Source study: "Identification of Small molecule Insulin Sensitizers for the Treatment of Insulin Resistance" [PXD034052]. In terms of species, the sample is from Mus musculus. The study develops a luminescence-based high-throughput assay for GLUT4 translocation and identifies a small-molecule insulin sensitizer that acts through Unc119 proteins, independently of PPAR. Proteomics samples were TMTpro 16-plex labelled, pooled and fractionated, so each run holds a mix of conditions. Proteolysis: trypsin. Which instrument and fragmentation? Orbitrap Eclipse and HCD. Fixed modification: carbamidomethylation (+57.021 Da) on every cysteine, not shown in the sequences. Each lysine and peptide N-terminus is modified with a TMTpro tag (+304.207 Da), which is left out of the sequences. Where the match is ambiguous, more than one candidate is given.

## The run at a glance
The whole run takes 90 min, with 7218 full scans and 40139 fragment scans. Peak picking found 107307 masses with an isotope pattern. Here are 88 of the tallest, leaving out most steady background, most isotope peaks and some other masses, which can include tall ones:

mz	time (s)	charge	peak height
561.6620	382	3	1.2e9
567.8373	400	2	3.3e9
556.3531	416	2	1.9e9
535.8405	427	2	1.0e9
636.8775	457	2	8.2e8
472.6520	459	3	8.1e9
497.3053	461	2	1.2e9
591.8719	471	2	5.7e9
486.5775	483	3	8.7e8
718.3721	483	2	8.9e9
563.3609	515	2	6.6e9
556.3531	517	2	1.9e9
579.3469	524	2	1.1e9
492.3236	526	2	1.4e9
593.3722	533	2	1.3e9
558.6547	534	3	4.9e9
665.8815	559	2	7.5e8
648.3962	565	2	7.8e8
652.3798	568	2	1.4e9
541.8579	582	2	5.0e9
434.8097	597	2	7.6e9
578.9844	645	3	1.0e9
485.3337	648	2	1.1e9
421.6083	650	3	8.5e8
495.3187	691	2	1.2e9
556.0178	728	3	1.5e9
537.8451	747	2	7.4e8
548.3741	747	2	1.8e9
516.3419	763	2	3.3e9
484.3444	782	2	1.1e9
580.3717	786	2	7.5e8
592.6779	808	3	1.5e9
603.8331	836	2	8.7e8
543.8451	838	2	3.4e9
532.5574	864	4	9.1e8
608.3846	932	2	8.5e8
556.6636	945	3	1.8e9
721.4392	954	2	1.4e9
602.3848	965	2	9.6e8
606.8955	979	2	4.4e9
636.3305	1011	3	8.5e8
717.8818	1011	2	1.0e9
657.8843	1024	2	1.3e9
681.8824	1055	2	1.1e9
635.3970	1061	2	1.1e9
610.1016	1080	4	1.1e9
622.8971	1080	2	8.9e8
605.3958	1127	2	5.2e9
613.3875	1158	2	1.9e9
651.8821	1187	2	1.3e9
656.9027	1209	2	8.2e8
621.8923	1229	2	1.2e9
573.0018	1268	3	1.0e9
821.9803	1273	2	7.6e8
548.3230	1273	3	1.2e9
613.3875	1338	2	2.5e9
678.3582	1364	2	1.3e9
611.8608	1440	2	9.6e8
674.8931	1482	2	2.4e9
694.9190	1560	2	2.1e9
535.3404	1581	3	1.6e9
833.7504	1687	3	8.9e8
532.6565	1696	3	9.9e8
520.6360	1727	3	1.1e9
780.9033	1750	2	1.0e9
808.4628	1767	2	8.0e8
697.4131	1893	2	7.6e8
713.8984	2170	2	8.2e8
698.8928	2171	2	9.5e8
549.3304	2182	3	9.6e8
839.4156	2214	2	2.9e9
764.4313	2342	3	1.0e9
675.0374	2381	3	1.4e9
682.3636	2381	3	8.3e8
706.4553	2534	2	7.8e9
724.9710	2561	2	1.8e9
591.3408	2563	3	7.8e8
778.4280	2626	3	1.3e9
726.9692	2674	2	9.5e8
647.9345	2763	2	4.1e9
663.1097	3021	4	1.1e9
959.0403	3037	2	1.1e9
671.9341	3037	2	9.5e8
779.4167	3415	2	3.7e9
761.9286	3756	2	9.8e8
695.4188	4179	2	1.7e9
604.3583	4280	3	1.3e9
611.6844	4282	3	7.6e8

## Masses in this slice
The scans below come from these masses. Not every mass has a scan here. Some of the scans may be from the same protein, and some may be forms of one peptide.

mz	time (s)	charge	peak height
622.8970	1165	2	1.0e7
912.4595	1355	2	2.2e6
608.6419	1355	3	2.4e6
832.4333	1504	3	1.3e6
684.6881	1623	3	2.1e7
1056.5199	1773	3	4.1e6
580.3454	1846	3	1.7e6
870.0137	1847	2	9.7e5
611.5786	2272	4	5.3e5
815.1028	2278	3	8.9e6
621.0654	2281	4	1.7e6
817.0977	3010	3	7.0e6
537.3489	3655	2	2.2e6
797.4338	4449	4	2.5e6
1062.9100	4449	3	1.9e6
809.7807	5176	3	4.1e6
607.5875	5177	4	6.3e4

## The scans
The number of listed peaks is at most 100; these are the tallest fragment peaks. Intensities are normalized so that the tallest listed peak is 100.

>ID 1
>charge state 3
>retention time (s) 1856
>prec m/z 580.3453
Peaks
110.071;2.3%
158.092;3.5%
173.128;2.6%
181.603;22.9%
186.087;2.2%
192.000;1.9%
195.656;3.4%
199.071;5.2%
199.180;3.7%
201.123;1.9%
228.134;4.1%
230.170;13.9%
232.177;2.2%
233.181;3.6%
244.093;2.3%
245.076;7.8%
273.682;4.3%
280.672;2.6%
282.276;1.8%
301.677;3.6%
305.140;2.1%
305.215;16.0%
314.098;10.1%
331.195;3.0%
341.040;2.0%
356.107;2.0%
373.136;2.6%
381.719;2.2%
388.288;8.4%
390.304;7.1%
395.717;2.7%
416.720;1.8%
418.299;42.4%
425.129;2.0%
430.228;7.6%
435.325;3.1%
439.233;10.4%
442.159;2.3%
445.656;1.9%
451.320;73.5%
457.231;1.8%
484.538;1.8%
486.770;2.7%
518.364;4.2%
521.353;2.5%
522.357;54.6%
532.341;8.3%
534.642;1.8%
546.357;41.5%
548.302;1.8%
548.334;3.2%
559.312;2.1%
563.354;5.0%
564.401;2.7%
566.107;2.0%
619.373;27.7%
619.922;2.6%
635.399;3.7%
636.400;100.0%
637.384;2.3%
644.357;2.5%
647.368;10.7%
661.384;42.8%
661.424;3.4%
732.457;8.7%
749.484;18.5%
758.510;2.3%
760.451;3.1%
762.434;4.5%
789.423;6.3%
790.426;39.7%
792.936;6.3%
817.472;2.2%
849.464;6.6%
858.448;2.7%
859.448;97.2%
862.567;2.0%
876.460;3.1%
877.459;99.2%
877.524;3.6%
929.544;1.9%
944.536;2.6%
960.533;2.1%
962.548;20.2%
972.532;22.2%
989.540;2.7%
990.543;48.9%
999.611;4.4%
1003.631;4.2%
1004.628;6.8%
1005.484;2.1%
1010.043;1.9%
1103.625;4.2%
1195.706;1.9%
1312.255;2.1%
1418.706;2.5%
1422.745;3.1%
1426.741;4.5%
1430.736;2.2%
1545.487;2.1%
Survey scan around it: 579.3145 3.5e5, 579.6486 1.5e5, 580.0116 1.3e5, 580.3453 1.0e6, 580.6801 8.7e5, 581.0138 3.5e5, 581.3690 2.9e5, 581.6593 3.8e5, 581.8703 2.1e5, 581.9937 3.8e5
Putative peptide: IQDESLINAK
ID confidence: 99%
Marked peaks: {"158.092": "NA-28 internal", "173.128": "SL-28 internal", "186.087": "NA internal", "201.123": "SL internal", "228.134": "IN internal", "244.093": "QD internal", "245.076": "DE internal", "305.215": "whole tag", "373.136": "QDE internal", "390.304": "a1", "418.299": "b1", "451.320": "y1", "518.364": "a2", "522.357": "y2", "546.357": "b2", "619.373": "y3-17", "636.400": "y3", "644.357": "b3-17", "661.384": "b3", "732.457": "y4-17", "749.484": "y4", "762.434": "a4", "790.426": "b4", "849.464": "a5", "859.448": "b5-18", "862.567": "y5", "877.459": "b5", "962.548": "a6", "972.532": "b6-18", "990.543": "b6", "1103.625": "b7"}

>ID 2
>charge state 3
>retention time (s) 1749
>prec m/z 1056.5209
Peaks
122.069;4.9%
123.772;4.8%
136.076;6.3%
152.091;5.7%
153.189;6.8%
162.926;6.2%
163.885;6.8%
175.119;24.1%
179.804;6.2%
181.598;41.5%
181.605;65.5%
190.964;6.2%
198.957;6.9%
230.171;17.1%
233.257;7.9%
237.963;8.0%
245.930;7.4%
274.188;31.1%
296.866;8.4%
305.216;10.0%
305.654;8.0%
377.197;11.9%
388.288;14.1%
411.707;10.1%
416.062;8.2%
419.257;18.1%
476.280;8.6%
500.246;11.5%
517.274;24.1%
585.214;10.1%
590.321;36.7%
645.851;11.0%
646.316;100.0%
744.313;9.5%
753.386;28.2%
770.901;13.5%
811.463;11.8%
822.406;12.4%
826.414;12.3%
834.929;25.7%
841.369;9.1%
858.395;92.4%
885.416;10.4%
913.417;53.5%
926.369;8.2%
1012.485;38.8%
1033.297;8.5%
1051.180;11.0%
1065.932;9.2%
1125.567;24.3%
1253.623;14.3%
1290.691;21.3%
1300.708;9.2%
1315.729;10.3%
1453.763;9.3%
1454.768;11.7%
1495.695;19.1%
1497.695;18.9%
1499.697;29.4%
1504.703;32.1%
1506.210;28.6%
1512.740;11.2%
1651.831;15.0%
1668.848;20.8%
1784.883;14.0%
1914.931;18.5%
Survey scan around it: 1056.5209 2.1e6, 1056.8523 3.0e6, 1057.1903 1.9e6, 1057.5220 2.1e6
Putative peptide: NGNYCVLQMDQSYKPDENEVR
ID confidence: 99%
Marked peaks: {"136.076": "imm. Y", "175.119": "y1", "274.188": "y2", "305.216": "whole tag", "419.257": "b1", "476.280": "b2", "500.246": "y4-17", "517.274": "y4", "585.214": "PDENE internal", "590.321": "b3", "645.851": "y8^2", "646.316": "y5", "744.313": "y6-17", "753.386": "b4", "770.901": "y10^2", "811.463": "QSYK internal", "826.414": "y11-17^2", "834.929": "y11^2", "841.369": "y7-17", "858.395": "y7", "885.416": "a5", "913.417": "b5", "1012.485": "b6", "1125.567": "b7", "1253.623": "b8", "1290.691": "y8", "1453.763": "y9", "1454.768": "y9 isotope", "1499.697": "b10", "1651.831": "y11-17", "1668.848": "y11", "1914.931": "y13"}

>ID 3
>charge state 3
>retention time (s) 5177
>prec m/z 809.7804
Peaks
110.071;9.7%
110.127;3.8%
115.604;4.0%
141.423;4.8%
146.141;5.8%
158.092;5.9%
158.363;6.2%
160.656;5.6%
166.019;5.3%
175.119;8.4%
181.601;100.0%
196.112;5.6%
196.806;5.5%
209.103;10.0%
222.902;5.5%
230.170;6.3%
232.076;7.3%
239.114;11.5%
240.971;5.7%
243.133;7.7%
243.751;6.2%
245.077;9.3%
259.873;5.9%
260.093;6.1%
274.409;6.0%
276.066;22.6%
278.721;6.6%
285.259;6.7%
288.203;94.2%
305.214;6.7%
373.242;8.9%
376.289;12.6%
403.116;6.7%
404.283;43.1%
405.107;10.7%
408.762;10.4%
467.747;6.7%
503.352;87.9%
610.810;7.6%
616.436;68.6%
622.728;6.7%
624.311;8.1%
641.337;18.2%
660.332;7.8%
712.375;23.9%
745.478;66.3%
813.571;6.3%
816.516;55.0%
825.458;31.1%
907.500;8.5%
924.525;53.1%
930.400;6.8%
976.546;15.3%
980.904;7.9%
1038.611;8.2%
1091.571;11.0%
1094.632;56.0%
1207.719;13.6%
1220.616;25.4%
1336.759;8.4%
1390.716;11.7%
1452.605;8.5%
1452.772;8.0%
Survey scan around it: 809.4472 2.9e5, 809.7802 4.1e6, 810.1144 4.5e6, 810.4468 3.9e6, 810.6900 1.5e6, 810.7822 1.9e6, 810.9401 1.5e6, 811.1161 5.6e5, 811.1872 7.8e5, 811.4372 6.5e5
Putative peptide: VVIEACDELGIVLAHTDLR
ID confidence: 99%
Marked peaks: {"110.071": "imm. H", "158.092": "y1-17", "175.119": "y1", "209.103": "AH internal", "232.076": "AC internal", "239.114": "HT internal", "243.133": "IE internal", "245.077": "DE internal", "276.066": "CD internal", "288.203": "y2", "305.214": "whole tag", "376.289": "a1", "404.283": "b1", "405.107": "CDE internal", "503.352": "b2", "616.436": "b3", "624.311": "y5-17", "641.337": "y5", "712.375": "y6", "745.478": "b4", "816.516": "b5", "825.458": "y7", "907.500": "y8-17", "924.525": "y8", "976.546": "b6", "1091.571": "b7", "1094.632": "y10", "1207.719": "y11", "1220.616": "b8", "1336.759": "y12", "1390.716": "b10"}

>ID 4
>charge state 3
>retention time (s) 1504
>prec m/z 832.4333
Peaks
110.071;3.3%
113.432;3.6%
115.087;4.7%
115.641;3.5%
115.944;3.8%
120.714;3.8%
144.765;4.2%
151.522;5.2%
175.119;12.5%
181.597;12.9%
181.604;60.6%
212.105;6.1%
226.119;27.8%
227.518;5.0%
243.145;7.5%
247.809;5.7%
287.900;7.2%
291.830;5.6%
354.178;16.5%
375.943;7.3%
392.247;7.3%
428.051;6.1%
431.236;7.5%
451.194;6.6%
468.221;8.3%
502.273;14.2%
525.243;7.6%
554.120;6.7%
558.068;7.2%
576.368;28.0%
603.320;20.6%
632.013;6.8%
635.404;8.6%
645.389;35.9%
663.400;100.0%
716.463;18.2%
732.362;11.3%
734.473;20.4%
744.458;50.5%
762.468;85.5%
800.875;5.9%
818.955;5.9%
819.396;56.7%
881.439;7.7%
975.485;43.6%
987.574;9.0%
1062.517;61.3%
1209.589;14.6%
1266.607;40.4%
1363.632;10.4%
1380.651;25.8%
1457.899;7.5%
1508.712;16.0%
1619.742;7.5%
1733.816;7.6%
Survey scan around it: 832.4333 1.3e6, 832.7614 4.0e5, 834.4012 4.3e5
Putative peptide: SLASVPQQNGFSGVSETAGAQR
ID confidence: 99%
Marked peaks: {"175.119": "y1", "226.119": "PQ internal", "354.178": "PQQ internal", "392.247": "b1", "431.236": "y4", "468.221": "PQQN internal", "502.273": "y5", "525.243": "PQQNG internal", "576.368": "b3", "603.320": "y6", "635.404": "a4", "645.389": "b4-18", "663.400": "b4", "732.362": "y7", "734.473": "a5", "744.458": "b5-18", "762.468": "b5", "819.396": "y8", "975.485": "y10", "987.574": "b7", "1062.517": "y11", "1209.589": "y12", "1266.607": "y13", "1363.632": "y14-17", "1380.651": "y14", "1508.712": "y15", "1619.742": "y16-17", "1733.816": "y17"}

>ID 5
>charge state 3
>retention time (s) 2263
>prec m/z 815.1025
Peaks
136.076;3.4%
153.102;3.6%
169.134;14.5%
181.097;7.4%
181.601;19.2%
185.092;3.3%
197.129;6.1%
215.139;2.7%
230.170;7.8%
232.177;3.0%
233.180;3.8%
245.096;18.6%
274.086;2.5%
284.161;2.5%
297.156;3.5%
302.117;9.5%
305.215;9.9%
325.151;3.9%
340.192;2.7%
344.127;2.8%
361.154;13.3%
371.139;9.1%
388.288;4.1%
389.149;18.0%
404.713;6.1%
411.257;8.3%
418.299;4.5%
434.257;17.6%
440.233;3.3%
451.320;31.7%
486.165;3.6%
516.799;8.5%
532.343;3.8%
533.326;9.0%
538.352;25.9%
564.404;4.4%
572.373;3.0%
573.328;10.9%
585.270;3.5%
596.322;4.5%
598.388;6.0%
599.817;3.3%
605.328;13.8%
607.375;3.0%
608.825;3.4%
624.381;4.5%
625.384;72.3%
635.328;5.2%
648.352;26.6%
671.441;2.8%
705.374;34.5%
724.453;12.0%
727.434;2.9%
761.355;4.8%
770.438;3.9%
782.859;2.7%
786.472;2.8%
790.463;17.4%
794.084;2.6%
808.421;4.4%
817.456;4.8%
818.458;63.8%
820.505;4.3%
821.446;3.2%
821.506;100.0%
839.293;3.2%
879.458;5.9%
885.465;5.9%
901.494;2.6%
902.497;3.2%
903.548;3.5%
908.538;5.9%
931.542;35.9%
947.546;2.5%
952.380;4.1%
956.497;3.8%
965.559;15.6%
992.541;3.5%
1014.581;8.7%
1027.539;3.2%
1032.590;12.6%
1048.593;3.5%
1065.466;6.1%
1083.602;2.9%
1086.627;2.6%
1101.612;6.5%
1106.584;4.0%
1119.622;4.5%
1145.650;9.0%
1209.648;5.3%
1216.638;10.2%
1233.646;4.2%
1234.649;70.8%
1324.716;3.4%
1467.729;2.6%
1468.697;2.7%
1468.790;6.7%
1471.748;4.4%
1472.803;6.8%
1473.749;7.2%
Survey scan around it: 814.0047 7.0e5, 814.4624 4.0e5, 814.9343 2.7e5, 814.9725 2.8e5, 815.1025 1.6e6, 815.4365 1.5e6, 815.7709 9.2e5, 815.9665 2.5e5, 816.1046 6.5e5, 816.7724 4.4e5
Putative peptide: EVDGLLTSDPM(+15.99)GSPVSSK
ID confidence: 99%
Marked peaks: {"169.134": "PV-28 internal", "185.092": "SP internal", "197.129": "PV internal", "215.139": "LT internal", "245.096": "PM(+15.99) internal", "284.161": "SPV internal", "302.117": "PM(+15.99)G internal", "305.215": "whole tag", "389.149": "PM(+15.99)GS internal", "411.257": "y5^2", "434.257": "b1", "451.320": "y1", "533.326": "b2", "538.352": "y2", "573.328": "y9-64^2", "585.270": "PM(+15.99)GSPV internal", "596.322": "y9-18^2", "605.328": "y9^2", "607.375": "y3-18", "625.384": "y3", "648.352": "b3", "705.374": "b4", "724.453": "y4", "790.463": "a5", "818.458": "b5", "821.506": "y5", "903.548": "a6", "908.538": "y6", "931.542": "b6", "947.546": "y7-18", "965.559": "y7", "1014.581": "b7-18", "1032.590": "b7", "1048.593": "y8-64", "1101.612": "b8-18", "1119.622": "b8", "1145.650": "y9-64", "1209.648": "y9", "1216.638": "b9-18", "1234.649": "b9"}

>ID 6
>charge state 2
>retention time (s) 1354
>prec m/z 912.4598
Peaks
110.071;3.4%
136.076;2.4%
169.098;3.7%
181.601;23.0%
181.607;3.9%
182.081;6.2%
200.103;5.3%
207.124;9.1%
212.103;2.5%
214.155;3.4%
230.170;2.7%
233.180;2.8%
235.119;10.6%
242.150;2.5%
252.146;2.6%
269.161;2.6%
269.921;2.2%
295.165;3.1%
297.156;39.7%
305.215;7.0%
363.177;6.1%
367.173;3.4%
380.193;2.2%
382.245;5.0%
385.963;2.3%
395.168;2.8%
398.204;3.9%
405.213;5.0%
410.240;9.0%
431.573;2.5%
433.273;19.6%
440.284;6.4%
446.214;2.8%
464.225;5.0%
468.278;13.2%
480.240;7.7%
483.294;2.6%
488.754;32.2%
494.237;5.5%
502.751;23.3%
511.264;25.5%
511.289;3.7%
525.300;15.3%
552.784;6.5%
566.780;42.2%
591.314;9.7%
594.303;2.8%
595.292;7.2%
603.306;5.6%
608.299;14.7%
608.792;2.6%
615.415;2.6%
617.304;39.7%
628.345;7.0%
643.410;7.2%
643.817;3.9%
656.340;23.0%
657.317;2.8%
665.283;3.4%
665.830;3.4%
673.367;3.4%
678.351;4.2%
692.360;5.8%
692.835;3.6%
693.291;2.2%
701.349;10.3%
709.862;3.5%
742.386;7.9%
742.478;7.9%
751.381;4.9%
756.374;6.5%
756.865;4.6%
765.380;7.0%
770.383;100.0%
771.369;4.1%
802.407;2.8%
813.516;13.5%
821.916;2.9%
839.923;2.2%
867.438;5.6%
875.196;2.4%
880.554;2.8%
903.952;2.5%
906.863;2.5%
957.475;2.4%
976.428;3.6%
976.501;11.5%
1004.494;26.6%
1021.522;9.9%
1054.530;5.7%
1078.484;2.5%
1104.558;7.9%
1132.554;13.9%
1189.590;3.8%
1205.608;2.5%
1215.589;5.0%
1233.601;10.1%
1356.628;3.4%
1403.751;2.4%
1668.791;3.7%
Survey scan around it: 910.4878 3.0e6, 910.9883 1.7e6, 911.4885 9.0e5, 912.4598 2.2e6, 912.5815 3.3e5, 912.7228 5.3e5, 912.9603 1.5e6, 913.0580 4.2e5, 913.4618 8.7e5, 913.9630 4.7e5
Putative peptide: YGMNPHQTPAQLY
ID confidence: 99%
Marked peaks: {"110.071": "imm. H", "136.076": "imm. Y", "169.098": "PA internal", "182.081": "y1", "200.103": "AQ internal", "207.124": "PH-28 internal", "212.103": "NP internal", "214.155": "QL-28 internal", "235.119": "PH internal", "242.150": "QL internal", "295.165": "y2", "297.156": "PAQ internal", "305.215": "whole tag", "363.177": "PHQ internal", "367.173": "HQT internal", "398.204": "QTPA internal", "405.213": "y3-18", "410.240": "PAQL internal", "440.284": "a1", "464.225": "PHQT internal", "468.278": "b1", "494.237": "b6-17^2", "502.751": "b6^2", "525.300": "b2", "566.780": "b7^2", "591.314": "y5", "608.299": "b8-18^2", "608.792": "b8-17^2", "617.304": "b8^2", "628.345": "a3", "656.340": "b3", "657.317": "b9-17^2", "665.830": "b9^2", "692.360": "y6", "692.835": "b10-17^2", "701.349": "b10^2", "742.386": "a4", "756.374": "b11-18^2", "756.865": "b11-17^2", "765.380": "b11^2", "770.383": "b4", "802.407": "y7-18", "821.916": "b12^2", "867.438": "b5", "903.952": "prec-17^2", "957.475": "y8", "976.501": "a6", "1004.494": "b6", "1054.530": "y9", "1104.558": "a7", "1132.554": "b7", "1205.608": "a8", "1215.589": "b8-18", "1233.601": "b8", "1356.628": "y12"}

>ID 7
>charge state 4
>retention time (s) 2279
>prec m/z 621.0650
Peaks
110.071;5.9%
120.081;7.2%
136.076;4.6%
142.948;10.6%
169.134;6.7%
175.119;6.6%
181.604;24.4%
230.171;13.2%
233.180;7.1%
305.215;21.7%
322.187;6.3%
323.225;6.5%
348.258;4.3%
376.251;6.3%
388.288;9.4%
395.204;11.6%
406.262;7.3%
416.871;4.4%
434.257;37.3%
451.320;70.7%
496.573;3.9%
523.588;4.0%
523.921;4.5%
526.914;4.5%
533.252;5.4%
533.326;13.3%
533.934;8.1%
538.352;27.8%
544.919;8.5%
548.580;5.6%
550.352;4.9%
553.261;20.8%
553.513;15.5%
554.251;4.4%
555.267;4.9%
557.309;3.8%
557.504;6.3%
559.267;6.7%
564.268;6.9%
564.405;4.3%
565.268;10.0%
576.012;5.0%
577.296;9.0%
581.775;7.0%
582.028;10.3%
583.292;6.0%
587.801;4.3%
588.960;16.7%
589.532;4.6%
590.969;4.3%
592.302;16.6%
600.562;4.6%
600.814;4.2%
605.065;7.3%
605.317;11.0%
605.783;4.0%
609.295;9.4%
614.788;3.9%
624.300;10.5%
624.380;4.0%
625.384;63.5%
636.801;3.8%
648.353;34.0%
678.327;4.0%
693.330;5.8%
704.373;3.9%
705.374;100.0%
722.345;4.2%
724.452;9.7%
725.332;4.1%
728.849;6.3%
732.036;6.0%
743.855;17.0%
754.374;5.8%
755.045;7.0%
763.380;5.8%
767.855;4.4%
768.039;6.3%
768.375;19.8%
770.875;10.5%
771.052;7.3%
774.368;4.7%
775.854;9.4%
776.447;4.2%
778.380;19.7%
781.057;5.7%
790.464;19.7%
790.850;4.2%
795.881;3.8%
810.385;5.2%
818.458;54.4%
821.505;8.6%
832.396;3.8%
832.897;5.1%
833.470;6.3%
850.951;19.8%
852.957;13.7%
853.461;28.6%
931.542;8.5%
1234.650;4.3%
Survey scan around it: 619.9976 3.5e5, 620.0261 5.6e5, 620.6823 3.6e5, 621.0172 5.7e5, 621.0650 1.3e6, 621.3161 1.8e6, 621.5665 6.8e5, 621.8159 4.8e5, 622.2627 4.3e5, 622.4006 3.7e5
Putative peptide: none found

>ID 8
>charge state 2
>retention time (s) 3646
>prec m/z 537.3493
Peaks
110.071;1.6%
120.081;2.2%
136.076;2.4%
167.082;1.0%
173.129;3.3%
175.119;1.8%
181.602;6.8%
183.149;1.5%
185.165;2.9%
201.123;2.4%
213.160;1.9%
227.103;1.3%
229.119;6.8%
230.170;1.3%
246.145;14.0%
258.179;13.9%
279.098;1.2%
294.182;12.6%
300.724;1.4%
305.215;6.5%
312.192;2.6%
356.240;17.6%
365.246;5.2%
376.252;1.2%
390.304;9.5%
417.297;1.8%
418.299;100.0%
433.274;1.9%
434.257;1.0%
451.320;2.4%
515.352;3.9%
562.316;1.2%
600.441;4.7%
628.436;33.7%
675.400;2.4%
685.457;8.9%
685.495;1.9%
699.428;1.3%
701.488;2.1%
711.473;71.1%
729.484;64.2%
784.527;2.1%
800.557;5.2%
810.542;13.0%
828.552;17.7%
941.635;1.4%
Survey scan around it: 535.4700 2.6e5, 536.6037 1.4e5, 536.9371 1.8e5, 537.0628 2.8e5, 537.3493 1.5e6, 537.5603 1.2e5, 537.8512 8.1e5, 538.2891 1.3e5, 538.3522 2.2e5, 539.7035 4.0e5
Putative peptide: LPITVLN
ID confidence: 99%
Marked peaks: {"173.129": "TV-28 internal", "185.165": "VL-28 internal", "201.123": "TV internal", "213.160": "VL internal", "229.119": "y2-17", "246.145": "y2", "294.182": "PIT-18 internal", "305.215": "whole tag", "312.192": "PIT internal", "390.304": "a1", "418.299": "b1", "515.352": "b2", "600.441": "a3", "628.436": "b3", "701.488": "a4", "711.473": "b4-18", "729.484": "b4", "800.557": "a5", "810.542": "b5-18", "828.552": "b5", "941.635": "b6"}

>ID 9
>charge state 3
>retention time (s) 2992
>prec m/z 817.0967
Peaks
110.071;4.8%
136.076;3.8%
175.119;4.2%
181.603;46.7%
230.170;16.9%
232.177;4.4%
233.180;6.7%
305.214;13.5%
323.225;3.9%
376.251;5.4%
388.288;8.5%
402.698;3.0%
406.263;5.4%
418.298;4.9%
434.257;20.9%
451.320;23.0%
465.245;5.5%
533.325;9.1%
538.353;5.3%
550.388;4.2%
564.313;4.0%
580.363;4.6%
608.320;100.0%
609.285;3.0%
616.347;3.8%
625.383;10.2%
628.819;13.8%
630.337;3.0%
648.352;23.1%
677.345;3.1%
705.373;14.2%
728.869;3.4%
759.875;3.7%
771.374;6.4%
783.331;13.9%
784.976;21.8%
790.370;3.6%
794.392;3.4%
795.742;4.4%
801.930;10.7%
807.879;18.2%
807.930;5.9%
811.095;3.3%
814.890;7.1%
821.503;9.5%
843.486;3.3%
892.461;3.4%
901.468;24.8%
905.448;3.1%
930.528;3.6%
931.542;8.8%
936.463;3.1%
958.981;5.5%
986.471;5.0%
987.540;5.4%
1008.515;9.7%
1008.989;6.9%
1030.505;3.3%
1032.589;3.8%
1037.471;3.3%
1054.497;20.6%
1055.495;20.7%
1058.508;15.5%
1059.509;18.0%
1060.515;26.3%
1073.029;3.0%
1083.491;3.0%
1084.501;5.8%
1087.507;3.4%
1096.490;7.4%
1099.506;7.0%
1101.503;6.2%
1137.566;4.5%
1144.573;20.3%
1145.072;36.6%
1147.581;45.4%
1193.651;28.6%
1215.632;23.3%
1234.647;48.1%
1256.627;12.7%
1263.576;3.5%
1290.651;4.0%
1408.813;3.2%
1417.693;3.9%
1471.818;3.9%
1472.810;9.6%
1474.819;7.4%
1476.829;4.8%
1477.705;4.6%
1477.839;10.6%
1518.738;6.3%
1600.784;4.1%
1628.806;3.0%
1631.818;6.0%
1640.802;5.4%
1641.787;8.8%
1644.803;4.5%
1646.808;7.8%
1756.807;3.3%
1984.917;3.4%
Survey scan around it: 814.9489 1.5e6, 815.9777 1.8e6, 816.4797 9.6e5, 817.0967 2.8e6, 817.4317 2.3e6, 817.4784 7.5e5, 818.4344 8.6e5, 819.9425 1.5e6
Putative peptide: unidentified

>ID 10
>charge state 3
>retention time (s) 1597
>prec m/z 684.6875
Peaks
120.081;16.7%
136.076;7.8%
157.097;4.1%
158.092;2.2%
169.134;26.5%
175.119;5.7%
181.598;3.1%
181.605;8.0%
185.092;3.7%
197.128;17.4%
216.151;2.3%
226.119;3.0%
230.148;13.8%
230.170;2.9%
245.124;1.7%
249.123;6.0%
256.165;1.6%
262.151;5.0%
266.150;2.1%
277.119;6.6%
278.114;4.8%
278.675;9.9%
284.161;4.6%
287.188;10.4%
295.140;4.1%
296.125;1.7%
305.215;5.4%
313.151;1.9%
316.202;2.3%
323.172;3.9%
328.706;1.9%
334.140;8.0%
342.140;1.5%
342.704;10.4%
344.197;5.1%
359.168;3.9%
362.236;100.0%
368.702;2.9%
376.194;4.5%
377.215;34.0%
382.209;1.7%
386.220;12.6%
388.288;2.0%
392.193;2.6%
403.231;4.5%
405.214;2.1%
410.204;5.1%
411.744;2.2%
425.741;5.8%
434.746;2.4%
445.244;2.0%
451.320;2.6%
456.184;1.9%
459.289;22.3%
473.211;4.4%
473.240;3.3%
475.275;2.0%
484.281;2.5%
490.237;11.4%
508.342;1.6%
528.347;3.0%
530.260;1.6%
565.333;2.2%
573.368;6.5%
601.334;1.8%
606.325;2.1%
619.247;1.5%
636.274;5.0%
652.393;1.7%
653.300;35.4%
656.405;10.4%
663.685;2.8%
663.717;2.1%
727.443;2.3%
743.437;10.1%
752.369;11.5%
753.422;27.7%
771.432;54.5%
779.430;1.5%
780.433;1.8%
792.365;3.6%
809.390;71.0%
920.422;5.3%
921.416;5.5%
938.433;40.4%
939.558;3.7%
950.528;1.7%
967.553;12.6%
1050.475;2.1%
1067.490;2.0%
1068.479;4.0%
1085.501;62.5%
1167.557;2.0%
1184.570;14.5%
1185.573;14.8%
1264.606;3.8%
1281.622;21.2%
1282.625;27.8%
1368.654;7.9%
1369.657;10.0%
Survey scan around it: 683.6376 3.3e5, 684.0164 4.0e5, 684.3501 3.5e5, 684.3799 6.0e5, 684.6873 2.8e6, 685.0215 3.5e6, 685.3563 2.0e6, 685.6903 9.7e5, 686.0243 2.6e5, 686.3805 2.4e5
Putative peptide: GPPQSPVFEGVYNNSR
ID confidence: 99%
Marked peaks: {"120.081": "imm. F", "136.076": "imm. Y", "157.097": "GV internal", "158.092": "y1-17", "169.134": "PV-28 internal", "175.119": "y1", "185.092": "SP internal", "197.128": "PV internal", "226.119": "PQ internal", "245.124": "y2-17", "249.123": "FE-28 internal", "262.151": "y2", "266.150": "SPV-18 internal", "277.119": "FE internal", "278.114": "YN internal", "284.161": "SPV internal", "295.140": "PQS-18 internal", "305.215": "whole tag", "313.151": "PQS internal", "323.172": "PPQ internal", "334.140": "FEG internal", "344.197": "PVF internal", "359.168": "y3-17", "362.236": "b1", "376.194": "y3", "410.204": "PPQS internal", "459.289": "b2", "473.211": "y4-17", "473.240": "PVFE internal", "490.237": "y4", "528.347": "a3", "530.260": "PVFEG internal", "606.325": "PPQSPV internal", "636.274": "y5-17", "653.300": "y5", "743.437": "a5", "752.369": "y6", "753.422": "b5-18", "771.432": "b5", "792.365": "y7-17", "809.390": "y7", "920.422": "y8-18", "938.433": "y8", "939.558": "a7", "950.528": "b7-17", "967.553": "b7", "1067.490": "y9-18", "1068.479": "y9-17", "1085.501": "y9", "1184.570": "y10", "1185.573": "y10 isotope", "1264.606": "y11-17", "1281.622": "y11", "1282.625": "y11 isotope", "1368.654": "y12", "1369.657": "y12 isotope"}

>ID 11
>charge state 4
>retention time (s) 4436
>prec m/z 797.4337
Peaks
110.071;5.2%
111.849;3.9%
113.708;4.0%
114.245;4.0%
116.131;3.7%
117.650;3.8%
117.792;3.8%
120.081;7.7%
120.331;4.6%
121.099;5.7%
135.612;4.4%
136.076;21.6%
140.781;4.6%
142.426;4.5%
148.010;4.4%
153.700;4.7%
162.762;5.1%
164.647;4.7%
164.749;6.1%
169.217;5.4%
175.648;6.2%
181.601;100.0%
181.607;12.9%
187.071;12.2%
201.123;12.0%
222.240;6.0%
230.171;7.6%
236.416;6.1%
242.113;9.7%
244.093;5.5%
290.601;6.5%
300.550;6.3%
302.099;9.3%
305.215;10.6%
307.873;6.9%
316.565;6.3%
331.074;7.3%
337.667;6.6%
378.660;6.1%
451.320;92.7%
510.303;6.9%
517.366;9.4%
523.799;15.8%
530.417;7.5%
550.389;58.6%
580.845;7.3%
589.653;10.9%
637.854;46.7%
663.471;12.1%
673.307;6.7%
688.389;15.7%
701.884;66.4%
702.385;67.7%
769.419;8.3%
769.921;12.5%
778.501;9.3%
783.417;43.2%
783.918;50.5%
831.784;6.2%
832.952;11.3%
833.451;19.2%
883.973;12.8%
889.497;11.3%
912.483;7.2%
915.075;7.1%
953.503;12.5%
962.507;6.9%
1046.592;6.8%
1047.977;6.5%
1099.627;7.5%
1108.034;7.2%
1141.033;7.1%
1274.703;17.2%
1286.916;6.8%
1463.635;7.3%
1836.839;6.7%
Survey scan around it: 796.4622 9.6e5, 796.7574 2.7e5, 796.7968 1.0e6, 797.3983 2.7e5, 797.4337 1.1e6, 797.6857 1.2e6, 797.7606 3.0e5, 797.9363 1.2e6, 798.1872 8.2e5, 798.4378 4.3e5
Putative peptide: RAEISNAIDQYVTGTIGEGEDLVK
ID confidence: 90%
Marked peaks: {"136.076": "imm. Y", "187.071": "GE internal", "201.123": "IS internal", "244.093": "DQ internal", "302.099": "GED internal", "305.215": "whole tag", "451.320": "y1", "523.799": "b7^2", "550.389": "y2", "637.854": "b9^2", "663.471": "y3", "701.884": "b10^2", "702.385": "y11-18^2", "778.501": "y4", "783.417": "b11^2", "783.918": "b11^2 isotope", "832.952": "b12^2", "833.451": "b12^2 isotope", "883.973": "y14-18^2", "953.503": "b15-18^2", "962.507": "b15^2", "1046.592": "b7", "1274.703": "b9"}

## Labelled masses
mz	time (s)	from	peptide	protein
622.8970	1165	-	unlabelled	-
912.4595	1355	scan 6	YGMNPHQTPAQLY	Atic
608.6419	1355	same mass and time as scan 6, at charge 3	YGMNPHQTPAQLY	Atic
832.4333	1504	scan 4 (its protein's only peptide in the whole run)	SLASVPQQNGFSGVSETAGAQR	Synpo2 (rests on one peptide)
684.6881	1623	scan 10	GPPQSPVFEGVYNNSR	Atxn2l
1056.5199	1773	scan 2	NGNYCVLQMDQSYKPDENEVR	Atic
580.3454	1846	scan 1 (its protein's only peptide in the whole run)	IQDESLINAK	Ankrd44 (rests on one peptide)
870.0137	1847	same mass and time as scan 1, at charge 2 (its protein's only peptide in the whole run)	IQDESLINAK	Ankrd44 (rests on one peptide)
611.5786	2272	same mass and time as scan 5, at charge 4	EVDGLLTSDPM(+15.99)GSPVSSK	Atxn2l
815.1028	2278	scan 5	EVDGLLTSDPM(+15.99)GSPVSSK	Atxn2l
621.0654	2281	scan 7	unlabelled	-
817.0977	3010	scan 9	unlabelled	-
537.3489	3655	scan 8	LPITVLN	Atic
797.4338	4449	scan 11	RAEISNAIDQYVTGTIGEGEDLVK	Atic
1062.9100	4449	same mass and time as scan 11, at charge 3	RAEISNAIDQYVTGTIGEGEDLVK	Atic
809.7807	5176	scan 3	VVIEACDELGIVLAHTDLR	Atic
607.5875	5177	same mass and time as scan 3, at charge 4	VVIEACDELGIVLAHTDLR	Atic

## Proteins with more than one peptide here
- Scans 2, 3, 6, 8 and 11: 5 peptides of Bifunctional purine biosynthesis protein ATIC (Atic, Q9CWJ9). These scans cover residues 208-220, 226-232, 359-379, 484-507 and 570-588 of its 592 residues.
- Scans 5 and 10: 2 peptides of Ataxin-2-like protein (Atxn2l, Q7TQH0). These scans cover residues 105-120 and 585-602 of its 1049 residues.